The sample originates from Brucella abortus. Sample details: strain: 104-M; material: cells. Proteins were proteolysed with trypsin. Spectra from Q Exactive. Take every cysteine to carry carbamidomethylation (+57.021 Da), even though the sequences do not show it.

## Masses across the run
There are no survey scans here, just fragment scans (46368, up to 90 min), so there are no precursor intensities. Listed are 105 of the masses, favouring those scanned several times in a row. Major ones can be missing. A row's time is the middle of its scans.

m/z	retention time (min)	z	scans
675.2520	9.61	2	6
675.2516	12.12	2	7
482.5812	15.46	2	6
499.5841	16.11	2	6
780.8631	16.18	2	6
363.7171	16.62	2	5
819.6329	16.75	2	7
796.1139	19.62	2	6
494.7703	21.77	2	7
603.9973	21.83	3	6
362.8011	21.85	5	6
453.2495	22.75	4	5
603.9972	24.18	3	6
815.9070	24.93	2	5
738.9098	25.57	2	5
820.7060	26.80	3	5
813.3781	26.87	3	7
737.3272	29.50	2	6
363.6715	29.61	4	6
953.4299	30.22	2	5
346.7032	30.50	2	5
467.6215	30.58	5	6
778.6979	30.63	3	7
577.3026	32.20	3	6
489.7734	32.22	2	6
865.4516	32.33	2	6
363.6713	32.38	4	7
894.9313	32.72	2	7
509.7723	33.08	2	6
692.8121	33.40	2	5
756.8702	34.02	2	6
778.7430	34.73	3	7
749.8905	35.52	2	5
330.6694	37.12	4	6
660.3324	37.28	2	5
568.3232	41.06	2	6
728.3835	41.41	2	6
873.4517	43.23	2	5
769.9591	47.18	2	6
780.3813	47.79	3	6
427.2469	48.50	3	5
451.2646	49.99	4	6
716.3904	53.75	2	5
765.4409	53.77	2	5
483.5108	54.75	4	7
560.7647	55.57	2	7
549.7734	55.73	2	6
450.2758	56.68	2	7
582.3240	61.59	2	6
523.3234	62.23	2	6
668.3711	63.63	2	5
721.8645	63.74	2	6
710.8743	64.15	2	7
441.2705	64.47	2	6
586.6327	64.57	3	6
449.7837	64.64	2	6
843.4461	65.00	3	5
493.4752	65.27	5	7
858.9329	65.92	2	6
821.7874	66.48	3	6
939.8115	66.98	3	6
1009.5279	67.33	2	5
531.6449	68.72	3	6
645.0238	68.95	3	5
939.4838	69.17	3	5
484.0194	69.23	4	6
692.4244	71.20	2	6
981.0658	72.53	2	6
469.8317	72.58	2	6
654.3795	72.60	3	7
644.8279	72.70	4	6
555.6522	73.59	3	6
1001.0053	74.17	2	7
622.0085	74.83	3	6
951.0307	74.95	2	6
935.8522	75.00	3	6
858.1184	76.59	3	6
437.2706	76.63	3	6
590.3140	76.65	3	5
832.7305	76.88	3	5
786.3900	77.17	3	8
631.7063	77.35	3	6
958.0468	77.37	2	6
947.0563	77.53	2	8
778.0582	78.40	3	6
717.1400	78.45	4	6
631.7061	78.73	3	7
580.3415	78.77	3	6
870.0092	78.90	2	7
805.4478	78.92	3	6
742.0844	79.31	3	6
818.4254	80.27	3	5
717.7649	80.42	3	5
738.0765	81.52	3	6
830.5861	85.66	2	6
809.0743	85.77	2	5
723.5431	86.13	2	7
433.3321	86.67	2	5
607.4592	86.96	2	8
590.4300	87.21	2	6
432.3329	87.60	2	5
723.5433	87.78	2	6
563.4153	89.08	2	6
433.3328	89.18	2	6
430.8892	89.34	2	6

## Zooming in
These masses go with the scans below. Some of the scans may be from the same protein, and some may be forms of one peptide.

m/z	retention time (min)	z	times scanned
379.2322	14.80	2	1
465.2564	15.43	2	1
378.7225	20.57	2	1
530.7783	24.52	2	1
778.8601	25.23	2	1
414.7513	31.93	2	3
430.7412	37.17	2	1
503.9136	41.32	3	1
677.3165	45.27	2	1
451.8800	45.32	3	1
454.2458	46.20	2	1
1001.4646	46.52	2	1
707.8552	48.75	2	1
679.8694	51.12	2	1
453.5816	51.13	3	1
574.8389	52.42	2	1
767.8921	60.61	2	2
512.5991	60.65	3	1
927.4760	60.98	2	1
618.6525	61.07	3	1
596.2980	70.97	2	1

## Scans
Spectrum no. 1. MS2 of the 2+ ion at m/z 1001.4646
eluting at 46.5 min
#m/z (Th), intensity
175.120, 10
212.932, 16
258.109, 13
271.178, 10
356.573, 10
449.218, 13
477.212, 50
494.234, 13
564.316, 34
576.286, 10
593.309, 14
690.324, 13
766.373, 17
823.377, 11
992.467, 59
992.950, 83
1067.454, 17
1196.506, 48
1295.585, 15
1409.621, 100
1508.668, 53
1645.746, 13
What each peak is: {"y(1) +R": 175.120, "y(4) +FEL": 564.316, "y(6) +SD": 766.373, "y(9) +GED": 1067.454, "y(10) +E": 1196.506, "y(11) +V": 1295.585, "y(12) +N": 1409.621, "y(13) +V": 1508.668, "y(14) +H": 1645.746, "y(14) 2+": 823.377, "b(2) +QE": 258.109, "b(4) +VH": 494.234, "b(5) +V": 593.309, "b(9)": 992.467, "y(2)-NH3": 271.178, "b(4)-NH3": 477.212, "b(5)-NH3": 576.286, "b(6)-NH3": 690.324, "precursor-NH3 2+": 992.950}
Possible sequences:
1) QEVHVNVEGEDSDFELR (0.99)
Source protein: SUF system FeS cluster assembly SufBD core domain-containing protein (BruAb1_0942, Q57DH8)

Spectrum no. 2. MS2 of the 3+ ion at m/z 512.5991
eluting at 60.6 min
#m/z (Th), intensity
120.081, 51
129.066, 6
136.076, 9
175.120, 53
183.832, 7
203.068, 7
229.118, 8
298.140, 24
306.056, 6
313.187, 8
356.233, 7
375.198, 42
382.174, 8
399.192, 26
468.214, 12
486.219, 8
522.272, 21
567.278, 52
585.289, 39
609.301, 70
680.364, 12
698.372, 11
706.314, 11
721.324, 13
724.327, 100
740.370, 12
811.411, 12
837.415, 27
What each peak is: {"y(1) +R": 175.120, "y(3) +AE": 375.198, "y(4) +F": 522.272, "y(5) +S": 609.301, "y(6) +D": 724.327, "y(7) +I": 837.415, "b(4)": 399.192, "b(5) +S": 486.219, "b(6) +V": 585.289, "b(7) +L": 698.372, "y(6)-H2O": 706.314, "b(5)-H2O": 468.214, "b(6)-H2O": 567.278, "b(7)-H2O": 680.364, "internal DS": 203.068, "internal ID": 229.118, "internal PAE": 298.140, "imm F": 120.081}
Possible sequences:
1) TPAESVLIDSFAER as its M+1 isotope (0.99)
Source protein: SUF system FeS cluster assembly SufBD core domain-containing protein (BruAb1_0942, Q57DH8)

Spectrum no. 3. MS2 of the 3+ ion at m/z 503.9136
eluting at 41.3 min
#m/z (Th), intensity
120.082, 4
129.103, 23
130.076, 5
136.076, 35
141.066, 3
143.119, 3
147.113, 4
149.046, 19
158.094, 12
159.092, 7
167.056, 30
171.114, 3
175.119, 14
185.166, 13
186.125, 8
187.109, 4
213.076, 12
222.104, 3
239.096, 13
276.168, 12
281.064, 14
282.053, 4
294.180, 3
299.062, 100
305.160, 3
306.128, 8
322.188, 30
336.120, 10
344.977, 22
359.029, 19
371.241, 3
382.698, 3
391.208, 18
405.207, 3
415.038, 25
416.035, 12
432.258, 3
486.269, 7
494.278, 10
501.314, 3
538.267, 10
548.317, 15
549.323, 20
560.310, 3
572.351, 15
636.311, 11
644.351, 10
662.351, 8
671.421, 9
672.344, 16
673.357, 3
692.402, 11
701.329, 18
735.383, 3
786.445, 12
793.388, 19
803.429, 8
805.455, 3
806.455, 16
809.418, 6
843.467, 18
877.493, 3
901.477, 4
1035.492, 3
What each peak is: {"y(1) +R": 175.119, "y(2) +F": 322.188, "y(4) +TD": 538.267, "y(5) +Y": 701.329, "b(4)": 486.269, "b(5) +W": 672.344, "b(6) +H": 809.418, "b(6) 2+": 405.207, "y(1)-NH3": 158.094, "y(2)-NH3": 305.160, "a(3)": 371.241, "a(5)": 644.351, "imm F": 120.082, "imm Y": 136.076, "imm W": 159.092}
Possible sequences:
1) RIESWHYTDFR (0.99)
Source protein: SUF system FeS cluster assembly SufBD core domain-containing protein (BruAb1_0942, Q57DH8)
Further peaks fit a co-eluting peptide: YGDVANLVR [z=2] - b(3) 336.120, y(4) 501.314, y(5) 572.351, y(6) 671.421, y(7) 786.445, y(8) 843.467

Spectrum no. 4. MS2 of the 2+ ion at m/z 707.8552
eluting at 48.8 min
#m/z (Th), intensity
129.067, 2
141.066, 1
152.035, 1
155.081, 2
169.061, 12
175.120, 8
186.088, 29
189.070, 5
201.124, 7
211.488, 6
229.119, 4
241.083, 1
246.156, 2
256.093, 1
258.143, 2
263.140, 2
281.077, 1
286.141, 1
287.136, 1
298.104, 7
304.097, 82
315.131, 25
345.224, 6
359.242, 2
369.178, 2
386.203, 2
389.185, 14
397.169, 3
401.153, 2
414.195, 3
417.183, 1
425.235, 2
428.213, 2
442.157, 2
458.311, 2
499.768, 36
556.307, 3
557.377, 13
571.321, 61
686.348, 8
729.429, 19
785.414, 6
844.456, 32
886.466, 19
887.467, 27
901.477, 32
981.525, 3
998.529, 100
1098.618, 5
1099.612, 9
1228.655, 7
What each peak is: {"y(1) +R": 175.120, "y(2) +A": 246.156, "y(3) +I": 359.242, "y(4) +V": 458.311, "y(5) +V": 557.377, "y(7) +GD": 729.429, "y(8) +N[+0.9840]": 844.456, "y(9) +G": 901.477, "y(10) +P": 998.529, "y(10) 2+": 499.768, "y(11) 2+ +L": 556.307, "b(2) +MG": 189.070, "b(3) +D": 304.097, "b(4) +L": 417.183, "a(4)": 389.185, "internal PG": 155.081, "internal DL-CO": 201.124, "internal DL": 229.119, "internal GDL": 286.141, "internal PGN[+0.9840]GD": 442.157}
Possible sequences:
1) MGDLPGN[+0.9840]GDVVIAR (0.99)
Source protein: SUF system FeS cluster assembly SufBD core domain-containing protein (BruAb1_0942, Q57DH8)

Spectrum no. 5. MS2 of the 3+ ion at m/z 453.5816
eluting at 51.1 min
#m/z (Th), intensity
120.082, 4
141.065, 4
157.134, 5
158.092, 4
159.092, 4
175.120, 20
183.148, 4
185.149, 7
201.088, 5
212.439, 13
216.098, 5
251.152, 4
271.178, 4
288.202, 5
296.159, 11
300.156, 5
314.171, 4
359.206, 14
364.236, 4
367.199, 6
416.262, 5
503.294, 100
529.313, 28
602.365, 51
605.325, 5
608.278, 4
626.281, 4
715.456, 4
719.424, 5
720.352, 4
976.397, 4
What each peak is: {"y(1) +R": 175.120, "y(2) +L": 288.202, "y(3) +Q": 416.262, "y(4) +S": 503.294, "y(5) +V": 602.365, "y(6) +L": 715.456, "b(2) +EA": 201.088, "b(3) +L": 314.171, "y(1)-NH3": 158.092, "y(2)-NH3": 271.178, "b(3)-H2O": 296.159, "b(4)-H2O": 367.199, "b(7)-H2O": 626.281, "internal SQ": 216.098, "internal LAD": 300.156}
Possible sequences:
1) EALADGSLVSQLR (0.99)
Source protein: SUF system FeS cluster assembly SufBD core domain-containing protein (BruAb1_0942, Q57DH8)

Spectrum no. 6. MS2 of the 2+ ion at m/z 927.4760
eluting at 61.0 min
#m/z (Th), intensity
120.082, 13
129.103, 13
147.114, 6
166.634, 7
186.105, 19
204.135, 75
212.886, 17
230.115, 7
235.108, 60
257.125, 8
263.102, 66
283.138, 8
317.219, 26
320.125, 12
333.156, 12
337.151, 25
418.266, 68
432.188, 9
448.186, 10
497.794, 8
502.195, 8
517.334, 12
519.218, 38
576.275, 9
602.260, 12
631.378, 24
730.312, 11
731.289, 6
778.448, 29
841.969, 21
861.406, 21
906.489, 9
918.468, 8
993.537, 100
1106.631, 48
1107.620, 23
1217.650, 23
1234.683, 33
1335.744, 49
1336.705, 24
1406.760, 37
What each peak is: {"y(1) +K": 147.114, "y(2) +G": 204.135, "y(3) +I": 317.219, "y(4) +T": 418.266, "y(5) +V": 517.334, "y(6) +N": 631.378, "y(7) +F": 778.448, "y(8) +Q": 906.489, "y(9) +S": 993.537, "y(10) +L": 1106.631, "y(11) +Q": 1234.683, "y(12) +T": 1335.744, "y(13) +A": 1406.760, "b(2) +DF": 263.102, "b(3) +G": 320.125, "b(4) +Q": 448.186, "b(5) +A": 519.218, "b(8) +TQL": 861.406, "y(1)-H2O": 129.103, "y(11)-NH3": 1217.650, "b(5)-NH3": 502.195, "b(6)-H2O": 602.260, "b(7)-H2O": 730.312, "b(7)-NH3": 731.289, "a(2)": 235.108, "precursor-H2O 2+": 918.468, "internal TQ": 230.115, "internal GQA": 257.125, "internal FGQ": 333.156, "imm F": 120.082}
Possible sequences:
1) DFGQATQLSQFNVTIGK (0.99)
Source protein: SUF system FeS cluster assembly SufBD core domain-containing protein (BruAb1_0942, Q57DH8)

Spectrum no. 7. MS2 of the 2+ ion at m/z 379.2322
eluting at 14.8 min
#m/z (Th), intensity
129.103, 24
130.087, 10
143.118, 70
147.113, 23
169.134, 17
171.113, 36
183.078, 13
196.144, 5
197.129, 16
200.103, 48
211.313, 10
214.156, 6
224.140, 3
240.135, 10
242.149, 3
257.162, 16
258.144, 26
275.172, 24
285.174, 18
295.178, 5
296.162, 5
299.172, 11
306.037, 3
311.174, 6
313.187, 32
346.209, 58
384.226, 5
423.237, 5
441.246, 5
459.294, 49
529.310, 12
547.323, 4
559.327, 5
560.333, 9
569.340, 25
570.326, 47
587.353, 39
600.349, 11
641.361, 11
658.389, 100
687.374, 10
What each peak is: {"y(1) +K": 147.113, "y(2) +Q": 275.172, "y(3) +A": 346.209, "y(4) +I": 459.294, "y(5) +Q": 587.353, "y(6) +A": 658.389, "b(2) +VA": 171.113, "b(3) +Q": 299.172, "y(1)-H2O": 129.103, "y(1)-NH3": 130.087, "y(2)-H2O": 257.162, "y(2)-NH3": 258.144, "y(5)-NH3": 570.326, "y(6)-NH3": 641.361, "a(2)": 143.118, "internal AQ": 200.103, "internal QI-CO": 214.156, "internal QI": 242.149, "internal AQI": 313.187, "internal AQIA": 384.226, "internal QIAQ": 441.246}
Possible sequences:
1) VAQIAQK (0.99)
Source protein: SUF system FeS cluster assembly SufBD core domain-containing protein (BruAb1_0942, Q57DH8)

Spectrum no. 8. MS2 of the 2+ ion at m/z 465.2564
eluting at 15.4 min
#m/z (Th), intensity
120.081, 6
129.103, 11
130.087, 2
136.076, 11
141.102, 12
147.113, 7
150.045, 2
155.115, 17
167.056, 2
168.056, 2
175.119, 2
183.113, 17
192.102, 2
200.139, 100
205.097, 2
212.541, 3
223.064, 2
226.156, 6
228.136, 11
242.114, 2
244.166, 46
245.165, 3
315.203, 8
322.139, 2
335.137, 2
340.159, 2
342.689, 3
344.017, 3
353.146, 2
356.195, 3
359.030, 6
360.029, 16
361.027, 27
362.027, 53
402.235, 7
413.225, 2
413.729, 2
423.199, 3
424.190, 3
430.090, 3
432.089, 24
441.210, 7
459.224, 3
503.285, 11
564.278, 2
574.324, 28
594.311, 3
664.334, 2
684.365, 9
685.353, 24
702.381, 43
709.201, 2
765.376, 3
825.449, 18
What each peak is: {"y(1) +K": 147.113, "y(2) +P": 244.166, "y(3) +A": 315.203, "y(4) +S": 402.235, "y(5) +T": 503.285, "y(6) +A": 574.324, "y(7) +Q": 702.381, "b(2) +NI": 228.136, "b(3) +Q": 356.195, "y(1)-H2O": 129.103, "y(1)-NH3": 130.087, "y(2)-H2O": 226.156, "y(7)-H2O": 684.365, "y(7)-NH3": 685.353, "y(7)-H2O 2+": 342.689, "a(2)": 200.139}
Possible sequences:
1) NIQATSAPK (0.99)
Source protein: SUF system FeS cluster assembly SufBD core domain-containing protein (BruAb1_0942, Q57DH8)

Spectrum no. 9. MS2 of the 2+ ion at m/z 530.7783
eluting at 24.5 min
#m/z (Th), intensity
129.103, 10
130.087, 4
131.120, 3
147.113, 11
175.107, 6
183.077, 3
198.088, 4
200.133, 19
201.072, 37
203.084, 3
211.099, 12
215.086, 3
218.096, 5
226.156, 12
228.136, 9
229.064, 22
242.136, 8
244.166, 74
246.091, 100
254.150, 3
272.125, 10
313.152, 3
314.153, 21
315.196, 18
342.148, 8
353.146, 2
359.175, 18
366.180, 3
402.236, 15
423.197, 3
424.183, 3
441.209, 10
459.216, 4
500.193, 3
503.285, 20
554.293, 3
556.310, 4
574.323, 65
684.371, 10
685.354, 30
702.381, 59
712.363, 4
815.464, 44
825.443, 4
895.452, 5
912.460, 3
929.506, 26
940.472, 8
Relative to scan 8, the neutral mass is about 131.04 Da heavier. Shared peaks include that scan's y(1), y(2), y(4), y(5), y(6) and y(7). Shifted by that mass: that scan's b(2) to 359.175 (b(3) here).
What each peak is: {"y(1) +K": 147.113, "y(2) +P": 244.166, "y(4) +SA": 402.236, "y(5) +T": 503.285, "y(6) +A": 574.323, "y(7) +Q": 702.381, "y(8) +I": 815.464, "y(9) +N": 929.506, "b(2) +MN": 246.091, "b(3) +I": 359.175, "y(1)-H2O": 129.103, "y(1)-NH3": 130.087, "y(2)-H2O": 226.156, "y(6)-H2O": 556.310, "y(7)-H2O": 684.371, "y(7)-NH3": 685.354, "b(2)-NH3": 229.064, "b(3)-NH3": 342.148, "a(2)": 218.096, "internal NI": 228.136}
Possible sequences:
1) MNIQATSAPK (0.99)
Source protein: SUF system FeS cluster assembly SufBD core domain-containing protein (BruAb1_0942, Q57DH8)

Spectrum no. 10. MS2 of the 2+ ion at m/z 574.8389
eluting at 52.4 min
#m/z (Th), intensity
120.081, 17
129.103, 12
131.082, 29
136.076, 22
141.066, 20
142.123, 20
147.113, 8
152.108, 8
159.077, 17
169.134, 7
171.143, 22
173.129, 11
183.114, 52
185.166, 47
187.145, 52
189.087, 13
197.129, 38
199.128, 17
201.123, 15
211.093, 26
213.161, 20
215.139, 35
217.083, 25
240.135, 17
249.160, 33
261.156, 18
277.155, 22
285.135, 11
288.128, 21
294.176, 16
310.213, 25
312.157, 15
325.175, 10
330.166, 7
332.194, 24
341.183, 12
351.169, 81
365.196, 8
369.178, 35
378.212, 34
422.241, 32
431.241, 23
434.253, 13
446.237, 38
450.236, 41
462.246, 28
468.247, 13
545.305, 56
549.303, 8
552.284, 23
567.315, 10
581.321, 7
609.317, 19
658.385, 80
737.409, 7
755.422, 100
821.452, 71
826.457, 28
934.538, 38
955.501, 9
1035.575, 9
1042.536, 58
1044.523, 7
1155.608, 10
What each peak is: {"y(1) +K": 147.113, "y(3) +GG": 261.156, "y(4) +A": 332.194, "y(5) +N": 446.237, "y(6) +V": 545.305, "y(7) +I": 658.385, "y(8) +Y": 821.452, "y(9) +L": 934.538, "b(2) +LT": 215.139, "y(1)-H2O": 129.103, "b(2)-H2O": 197.129, "b(3)-H2O": 310.213, "a(2)": 187.145, "imm Y": 136.076}
Possible sequences:
1) LTLYIVNAGGK (0.99)
Source protein: SUF system FeS cluster assembly SufBD core domain-containing protein (BruAb1_0942, Q57DH8)

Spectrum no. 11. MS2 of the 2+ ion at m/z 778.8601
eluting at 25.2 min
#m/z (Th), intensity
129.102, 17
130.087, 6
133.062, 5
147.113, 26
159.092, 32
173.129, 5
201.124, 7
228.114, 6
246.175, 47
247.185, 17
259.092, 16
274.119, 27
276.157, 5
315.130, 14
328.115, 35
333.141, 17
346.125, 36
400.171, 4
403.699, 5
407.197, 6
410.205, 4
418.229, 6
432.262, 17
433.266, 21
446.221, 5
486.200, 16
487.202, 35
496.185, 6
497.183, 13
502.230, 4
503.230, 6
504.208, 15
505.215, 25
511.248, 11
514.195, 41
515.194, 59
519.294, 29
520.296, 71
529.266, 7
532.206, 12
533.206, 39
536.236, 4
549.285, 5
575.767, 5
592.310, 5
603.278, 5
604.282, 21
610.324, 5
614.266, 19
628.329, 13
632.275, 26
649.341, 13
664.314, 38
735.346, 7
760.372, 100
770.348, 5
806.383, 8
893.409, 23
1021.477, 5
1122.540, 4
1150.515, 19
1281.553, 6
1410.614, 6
What each peak is: -
Possible sequences: unidentified

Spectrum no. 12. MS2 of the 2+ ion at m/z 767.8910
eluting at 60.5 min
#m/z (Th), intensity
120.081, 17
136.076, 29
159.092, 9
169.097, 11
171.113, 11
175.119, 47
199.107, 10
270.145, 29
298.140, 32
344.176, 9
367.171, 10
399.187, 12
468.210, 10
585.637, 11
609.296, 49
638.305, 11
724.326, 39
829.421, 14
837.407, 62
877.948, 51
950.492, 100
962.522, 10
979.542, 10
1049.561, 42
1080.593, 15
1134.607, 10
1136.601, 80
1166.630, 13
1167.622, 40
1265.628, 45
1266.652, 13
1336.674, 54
What each peak is: {"y(1) +R": 175.119, "y(5)": 609.296, "y(6) +D": 724.326, "y(7) +I": 837.407, "y(8) +L": 950.492, "y(9) +V": 1049.561, "y(10) +S": 1136.601, "y(11) +E": 1265.628, "y(12) +A": 1336.674, "b(2) +TP": 199.107, "b(3) +A": 270.145, "b(4) +E": 399.187, "b(5)-H2O": 468.210, "a(2)": 171.113, "internal PA": 169.097, "internal PAE": 298.140, "imm F": 120.081}
Possible sequences:
1) TPAESVLIDSFAER (0.99)
Source protein: SUF system FeS cluster assembly SufBD core domain-containing protein (BruAb1_0942, Q57DH8)

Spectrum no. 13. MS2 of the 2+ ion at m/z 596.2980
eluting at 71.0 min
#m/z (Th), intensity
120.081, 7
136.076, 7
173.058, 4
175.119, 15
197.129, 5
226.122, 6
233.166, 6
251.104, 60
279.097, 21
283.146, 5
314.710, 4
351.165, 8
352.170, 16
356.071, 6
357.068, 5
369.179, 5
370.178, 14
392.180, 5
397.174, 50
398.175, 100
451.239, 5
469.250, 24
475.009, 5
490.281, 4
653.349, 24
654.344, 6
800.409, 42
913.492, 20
What each peak is: {"y(1) +R": 175.119, "y(4) +LMA": 490.281, "y(5) +Y": 653.349, "y(6) +F": 800.409, "y(7) +L": 913.492, "b(2) +DY": 279.097, "b(3) +L": 392.180, "a(2)": 251.104, "imm F": 120.081, "imm Y": 136.076}
Possible sequences:
1) DYLFYLMAR (0.99)
Source protein: SUF system FeS cluster assembly SufBD core domain-containing protein (BruAb1_0942, Q57DH8)

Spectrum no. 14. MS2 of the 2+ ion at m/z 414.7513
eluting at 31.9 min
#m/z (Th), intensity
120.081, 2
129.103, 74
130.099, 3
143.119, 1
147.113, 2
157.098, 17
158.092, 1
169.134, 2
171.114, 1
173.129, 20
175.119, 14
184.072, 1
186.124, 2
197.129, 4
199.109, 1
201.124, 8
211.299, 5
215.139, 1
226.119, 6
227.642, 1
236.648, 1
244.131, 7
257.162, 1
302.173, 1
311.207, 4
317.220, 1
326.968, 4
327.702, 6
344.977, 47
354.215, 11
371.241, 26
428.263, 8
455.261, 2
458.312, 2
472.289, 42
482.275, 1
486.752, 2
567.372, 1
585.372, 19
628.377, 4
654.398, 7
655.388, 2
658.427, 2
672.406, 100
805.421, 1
What each peak is: {"y(1) +R": 175.119, "y(3) +PV": 371.241, "y(4) +T": 472.289, "y(4) 2+": 236.648, "y(5) +L": 585.372, "y(6) +S": 672.406, "b(2) +GV": 157.098, "b(3) +S": 244.131, "y(1)-NH3": 158.092, "y(2)-NH3": 257.162, "y(3)-NH3": 354.215, "y(4)-NH3": 455.261, "y(4)-H2O 2+": 227.642, "y(6)-H2O": 654.398, "y(6)-H2O 2+": 327.702, "b(3)-H2O": 226.119, "a(2)": 129.103, "internal PV-CO": 169.134, "internal TP-CO": 171.114, "internal SL-CO": 173.129, "internal PV": 197.129, "internal TP": 199.109, "internal SL": 201.124, "internal LT": 215.139, "internal SLT": 302.173}
Possible sequences:
1) GVSLTPVR (0.99)
Source protein: SUF system FeS cluster assembly SufBD core domain-containing protein (BruAb1_0942, Q57DH8)

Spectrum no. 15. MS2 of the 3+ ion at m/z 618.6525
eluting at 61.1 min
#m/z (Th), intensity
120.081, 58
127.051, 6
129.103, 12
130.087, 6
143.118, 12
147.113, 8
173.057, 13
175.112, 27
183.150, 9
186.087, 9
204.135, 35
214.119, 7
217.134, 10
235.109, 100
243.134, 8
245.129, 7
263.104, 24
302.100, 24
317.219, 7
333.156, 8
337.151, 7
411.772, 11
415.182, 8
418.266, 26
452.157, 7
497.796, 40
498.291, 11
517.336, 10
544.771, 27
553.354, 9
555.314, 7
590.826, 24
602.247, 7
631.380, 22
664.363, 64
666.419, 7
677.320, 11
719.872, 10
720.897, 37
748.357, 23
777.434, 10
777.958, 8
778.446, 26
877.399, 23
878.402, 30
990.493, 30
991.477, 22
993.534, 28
Same neutral mass as scan 6, in a different charge state and at about the same time. The peaks in common include scan 6's y(1), y(2), y(3), y(4), y(5), y(6), y(7) and y(9).
What each peak is: {"y(1) +K": 147.113, "y(2) +G": 204.135, "y(3) +I": 317.219, "y(4) +T": 418.266, "y(5) +V": 517.336, "y(6) +N": 631.380, "y(7) +F": 778.446, "y(9) +SQ": 993.534, "b(2) +DF": 263.104, "y(1)-H2O": 129.103, "y(1)-NH3": 130.087, "a(2)": 235.109, "internal FGQ": 333.156, "imm F": 120.081}
Possible sequences:
1) DFGQATQLSQFNVTIGK (0.99)
Source protein: SUF system FeS cluster assembly SufBD core domain-containing protein (BruAb1_0942, Q57DH8)

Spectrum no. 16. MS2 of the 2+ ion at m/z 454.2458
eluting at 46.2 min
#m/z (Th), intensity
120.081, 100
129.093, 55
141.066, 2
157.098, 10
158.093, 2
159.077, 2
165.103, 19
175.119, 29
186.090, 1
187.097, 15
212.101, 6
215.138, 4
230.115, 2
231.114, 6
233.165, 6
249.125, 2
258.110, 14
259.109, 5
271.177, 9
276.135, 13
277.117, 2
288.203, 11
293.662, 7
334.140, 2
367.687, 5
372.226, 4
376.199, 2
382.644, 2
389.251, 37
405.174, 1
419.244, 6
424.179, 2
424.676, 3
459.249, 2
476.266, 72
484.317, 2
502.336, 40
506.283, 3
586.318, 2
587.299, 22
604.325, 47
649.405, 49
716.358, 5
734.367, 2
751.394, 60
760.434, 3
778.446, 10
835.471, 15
What each peak is: {"y(1) +R": 175.119, "y(2) +I": 288.203, "y(3) +M": 419.244, "y(4) +G": 476.266, "y(5) +Q": 604.325, "y(6) +F": 751.394, "y(6) 2+": 376.199, "b(2) +GV": 157.098, "y(1)-NH3": 158.093, "y(2)-NH3": 271.177, "y(5)-NH3": 587.299, "y(6)-NH3": 734.367, "y(6)-NH3 2+": 367.687, "internal FQ": 276.135, "imm F": 120.081}
Possible sequences:
1) GVFQGMIR (0.99)
Source protein: SUF system FeS cluster assembly SufBD core domain-containing protein (BruAb1_0942, Q57DH8)
Further peaks fit a co-eluting peptide: AGEFITLR [z=2] - b(3) 258.110, y(3) 389.251, y(4) 502.336, y(5) 649.405, y(6) 778.446, y(7) 835.471

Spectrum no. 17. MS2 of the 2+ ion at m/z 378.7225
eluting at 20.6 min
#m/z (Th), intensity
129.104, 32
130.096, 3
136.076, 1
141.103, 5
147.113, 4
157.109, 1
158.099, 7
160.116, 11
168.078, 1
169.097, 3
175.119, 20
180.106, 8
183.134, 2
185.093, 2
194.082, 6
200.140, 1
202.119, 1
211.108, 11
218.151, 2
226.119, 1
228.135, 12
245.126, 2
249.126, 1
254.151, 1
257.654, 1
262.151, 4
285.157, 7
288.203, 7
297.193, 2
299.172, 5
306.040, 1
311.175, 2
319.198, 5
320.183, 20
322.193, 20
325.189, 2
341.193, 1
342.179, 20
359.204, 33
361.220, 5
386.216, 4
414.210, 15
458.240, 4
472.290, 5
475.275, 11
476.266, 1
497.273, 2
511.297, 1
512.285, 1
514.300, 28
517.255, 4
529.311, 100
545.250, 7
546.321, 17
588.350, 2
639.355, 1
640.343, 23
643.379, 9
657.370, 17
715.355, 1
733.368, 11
What each peak is: {"y(1) +R": 175.119, "y(2) +S": 262.151, "y(3) +P": 359.204, "y(4) +L": 472.290, "y(5) +G": 529.311, "y(6) +Q": 657.370, "b(2) +VQ": 228.135, "b(3) +G": 285.157, "y(1)-H2O": 157.109, "y(2)-NH3": 245.126, "y(3)-H2O": 341.193, "y(3)-NH3": 342.179, "y(5)-H2O": 511.297, "y(5)-NH3": 512.285, "y(6)-H2O": 639.355, "y(6)-NH3": 640.343, "y(6)-H2O 2+": 320.183, "b(2)-NH3": 211.108, "a(2)": 200.140, "internal PS": 185.093, "internal QGL": 299.172}
Possible sequences:
1) VQGLPSR (0.99)
Source protein: SUF system FeS cluster assembly SufBD core domain-containing protein (BruAb1_0942, Q57DH8)

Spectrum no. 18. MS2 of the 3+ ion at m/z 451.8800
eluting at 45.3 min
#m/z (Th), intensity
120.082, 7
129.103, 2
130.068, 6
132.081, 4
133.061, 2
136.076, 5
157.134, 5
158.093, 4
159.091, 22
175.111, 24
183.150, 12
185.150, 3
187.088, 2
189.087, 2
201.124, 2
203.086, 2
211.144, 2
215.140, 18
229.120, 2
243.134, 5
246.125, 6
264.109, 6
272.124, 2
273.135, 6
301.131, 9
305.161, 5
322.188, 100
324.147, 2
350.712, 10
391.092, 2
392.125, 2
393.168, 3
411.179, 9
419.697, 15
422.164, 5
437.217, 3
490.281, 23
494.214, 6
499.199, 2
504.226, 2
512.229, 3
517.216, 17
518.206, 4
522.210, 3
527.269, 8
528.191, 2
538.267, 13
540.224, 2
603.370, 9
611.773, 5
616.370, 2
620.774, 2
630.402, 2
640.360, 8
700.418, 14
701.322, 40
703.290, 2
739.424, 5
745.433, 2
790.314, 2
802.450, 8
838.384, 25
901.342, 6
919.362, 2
Relative to scan 3, the neutral mass is about 156.10 Da lighter. Recurring here: scan 3's y(2), y(4) and y(5).
What each peak is: {"y(2) +FR": 322.188, "y(3) +D": 437.217, "y(4) +T": 538.267, "y(5) +Y": 701.322, "y(6) +H": 838.384, "y(6) 2+": 419.697, "y(9) 2+ +ESW": 620.774, "b(2) +IE": 243.134, "y(1)-NH3": 158.093, "y(2)-NH3": 305.161, "y(6)-NH3 2+": 411.179, "y(7)-NH3 2+": 504.226, "y(9)-H2O 2+": 611.773, "a(2)": 215.140, "internal HY-CO": 273.135, "internal HY": 301.131, "internal WH": 324.147, "internal ESWH": 540.224, "imm F": 120.082, "imm Y": 136.076, "imm W": 159.091}
Possible sequences:
1) IESWHYTDFR (0.99)
Source protein: SUF system FeS cluster assembly SufBD core domain-containing protein (BruAb1_0942, Q57DH8)

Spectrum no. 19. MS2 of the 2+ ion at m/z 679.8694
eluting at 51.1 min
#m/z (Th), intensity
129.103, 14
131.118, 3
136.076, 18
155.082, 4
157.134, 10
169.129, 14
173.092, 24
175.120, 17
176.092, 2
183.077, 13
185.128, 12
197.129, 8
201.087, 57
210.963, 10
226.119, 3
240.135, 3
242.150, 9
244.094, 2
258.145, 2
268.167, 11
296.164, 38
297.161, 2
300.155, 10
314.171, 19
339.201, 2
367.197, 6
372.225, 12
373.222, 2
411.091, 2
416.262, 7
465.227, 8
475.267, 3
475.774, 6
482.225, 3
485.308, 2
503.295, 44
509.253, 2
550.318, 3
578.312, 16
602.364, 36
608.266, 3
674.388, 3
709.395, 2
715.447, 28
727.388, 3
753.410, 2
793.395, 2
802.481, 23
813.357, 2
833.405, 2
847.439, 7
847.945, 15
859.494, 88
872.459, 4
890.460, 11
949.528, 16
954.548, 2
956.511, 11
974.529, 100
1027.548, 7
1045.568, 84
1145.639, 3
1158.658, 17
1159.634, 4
Same neutral mass as scan 5, at another charge and at about the same time. The peaks in common include that scan's b(2), b(3), y(1), y(3), y(4), y(5) and y(6).
What each peak is: {"y(1) +R": 175.120, "y(3) +QL": 416.262, "y(4) +S": 503.295, "y(5) +V": 602.364, "y(6) +L": 715.447, "y(7) +S": 802.481, "y(8) +G": 859.494, "y(9) +D": 974.529, "y(10) +A": 1045.568, "y(11) +L": 1158.658, "b(2) +EA": 201.087, "b(3) +L": 314.171, "y(9)-H2O": 956.511, "y(10)-H2O": 1027.548, "b(2)-H2O": 183.077, "b(3)-H2O": 296.164, "b(4)-H2O": 367.197, "b(5)-H2O": 482.225, "a(2)": 173.092, "internal AL-CO": 157.134, "internal AL": 185.128, "internal GSL-H2O": 240.135, "internal QL": 242.150, "internal ADG": 244.094, "internal GSL": 258.145, "internal LAD": 300.155}
Possible sequences:
1) EALADGSLVSQLR (0.99)
Source protein: SUF system FeS cluster assembly SufBD core domain-containing protein (BruAb1_0942, Q57DH8)

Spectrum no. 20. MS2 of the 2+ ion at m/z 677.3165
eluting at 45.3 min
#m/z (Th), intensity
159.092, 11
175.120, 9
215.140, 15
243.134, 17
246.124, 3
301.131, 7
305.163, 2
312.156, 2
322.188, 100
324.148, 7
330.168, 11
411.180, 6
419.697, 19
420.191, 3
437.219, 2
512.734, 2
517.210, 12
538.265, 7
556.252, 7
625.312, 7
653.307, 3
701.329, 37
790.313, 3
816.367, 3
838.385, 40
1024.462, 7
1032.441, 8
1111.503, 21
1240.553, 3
The same neutral mass as scan 18, at another charge and at about the same time. Shared peaks include scan 18's b(2), y(2), y(3), y(4), y(5), y(6) and y(6) 2+.
What each peak is: {"y(1) +R": 175.120, "y(2) +F": 322.188, "y(3) +D": 437.219, "y(4) +T": 538.265, "y(5) +Y": 701.329, "y(6) +H": 838.385, "y(6) 2+": 419.697, "y(7) +W": 1024.462, "y(7) 2+": 512.734, "y(8) +S": 1111.503, "y(8) 2+": 556.252, "y(9) +E": 1240.553, "b(2) +IE": 243.134, "b(3) +S": 330.168, "b(5) +WH": 653.307, "b(6) +Y": 816.367, "b(8) +TD": 1032.441, "y(2)-NH3": 305.163, "y(3)-NH3": 420.191, "y(6)-NH3 2+": 411.180, "b(3)-H2O": 312.156, "a(2)": 215.140, "a(5)": 625.312, "internal HY": 301.131, "internal WH": 324.148, "imm W": 159.092}
Possible sequences:
1) IESWHYTDFR (0.99)
Source protein: SUF system FeS cluster assembly SufBD core domain-containing protein (BruAb1_0942, Q57DH8)

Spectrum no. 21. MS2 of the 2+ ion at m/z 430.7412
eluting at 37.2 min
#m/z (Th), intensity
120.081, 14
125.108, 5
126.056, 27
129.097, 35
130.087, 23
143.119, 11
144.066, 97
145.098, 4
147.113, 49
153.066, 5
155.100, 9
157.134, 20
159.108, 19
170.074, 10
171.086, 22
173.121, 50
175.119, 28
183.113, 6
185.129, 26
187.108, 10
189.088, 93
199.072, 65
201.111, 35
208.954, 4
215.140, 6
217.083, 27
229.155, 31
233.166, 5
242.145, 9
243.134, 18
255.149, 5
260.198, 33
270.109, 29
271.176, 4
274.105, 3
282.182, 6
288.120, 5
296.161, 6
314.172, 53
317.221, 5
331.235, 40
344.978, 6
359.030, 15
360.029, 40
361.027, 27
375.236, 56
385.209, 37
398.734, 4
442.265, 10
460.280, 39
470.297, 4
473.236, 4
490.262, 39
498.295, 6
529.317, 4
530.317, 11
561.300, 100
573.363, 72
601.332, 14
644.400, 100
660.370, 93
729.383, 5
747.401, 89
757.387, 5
What each peak is: {"y(1) +K": 147.113, "y(2) +L": 260.198, "y(3) +A": 331.235, "y(4) +E": 460.280, "y(5) +L": 573.363, "y(6) +A": 644.400, "b(2) +DT": 217.083, "b(3) +A": 288.120, "y(1)-NH3": 130.087, "y(4)-H2O": 442.265, "b(2)-H2O": 199.072, "b(3)-H2O": 270.109, "a(2)": 189.088, "internal ALE-H2O": 296.161, "internal ALE": 314.172, "internal ALEA": 385.209}
Possible sequences:
1) DTALEALK (0.99)
Source protein: SUF system FeS cluster assembly SufBD core domain-containing protein (BruAb1_0942, Q57DH8)

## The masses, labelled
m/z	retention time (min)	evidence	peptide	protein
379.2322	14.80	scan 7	VAQIAQK	SUF system FeS cluster assembly SufBD core domain-containing protein (Q57DH8)
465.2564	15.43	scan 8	NIQATSAPK	SUF system FeS cluster assembly SufBD core domain-containing protein (Q57DH8)
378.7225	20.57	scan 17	VQGLPSR	SUF system FeS cluster assembly SufBD core domain-containing protein (Q57DH8)
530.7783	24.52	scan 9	MNIQATSAPK	SUF system FeS cluster assembly SufBD core domain-containing protein (Q57DH8)
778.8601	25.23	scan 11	unknown	-
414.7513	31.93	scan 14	GVSLTPVR	SUF system FeS cluster assembly SufBD core domain-containing protein (Q57DH8)
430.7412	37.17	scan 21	DTALEALK	SUF system FeS cluster assembly SufBD core domain-containing protein (Q57DH8)
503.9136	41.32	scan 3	RIESWHYTDFR	SUF system FeS cluster assembly SufBD core domain-containing protein (Q57DH8)
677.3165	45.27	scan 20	IESWHYTDFR	SUF system FeS cluster assembly SufBD core domain-containing protein (Q57DH8)
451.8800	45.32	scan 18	IESWHYTDFR	SUF system FeS cluster assembly SufBD core domain-containing protein (Q57DH8)
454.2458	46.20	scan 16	GVFQGMIR	SUF system FeS cluster assembly SufBD core domain-containing protein (Q57DH8)
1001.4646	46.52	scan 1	QEVHVNVEGEDSDFELR	SUF system FeS cluster assembly SufBD core domain-containing protein (Q57DH8)
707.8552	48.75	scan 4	MGDLPGN[+0.9840]GDVVIAR	SUF system FeS cluster assembly SufBD core domain-containing protein (Q57DH8)
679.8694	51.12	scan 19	EALADGSLVSQLR	SUF system FeS cluster assembly SufBD core domain-containing protein (Q57DH8)
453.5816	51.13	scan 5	EALADGSLVSQLR	SUF system FeS cluster assembly SufBD core domain-containing protein (Q57DH8)
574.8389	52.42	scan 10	LTLYIVNAGGK	SUF system FeS cluster assembly SufBD core domain-containing protein (Q57DH8)
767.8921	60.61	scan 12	TPAESVLIDSFAER	SUF system FeS cluster assembly SufBD core domain-containing protein (Q57DH8)
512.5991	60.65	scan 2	TPAESVLIDSFAER as its M+1 isotope	SUF system FeS cluster assembly SufBD core domain-containing protein (Q57DH8)
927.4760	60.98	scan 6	DFGQATQLSQFNVTIGK	SUF system FeS cluster assembly SufBD core domain-containing protein (Q57DH8)
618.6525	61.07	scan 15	DFGQATQLSQFNVTIGK	SUF system FeS cluster assembly SufBD core domain-containing protein (Q57DH8)
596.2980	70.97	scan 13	DYLFYLMAR	SUF system FeS cluster assembly SufBD core domain-containing protein (Q57DH8)

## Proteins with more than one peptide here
- Scans 1, 2, 3, 4, 5, 6, 7, 8, 9, 10, 12, 13, 14, 15, 16, 17, 18, 19, 20 and 21: 16 peptides of SUF system FeS cluster assembly SufBD core domain-containing protein (BruAb1_0942, Q57DH8). These scans cover residues 1-10, 13-66, 109-129, 224-240, 244-254, 258-274, 314-328 and 373-381 of its 425 residues.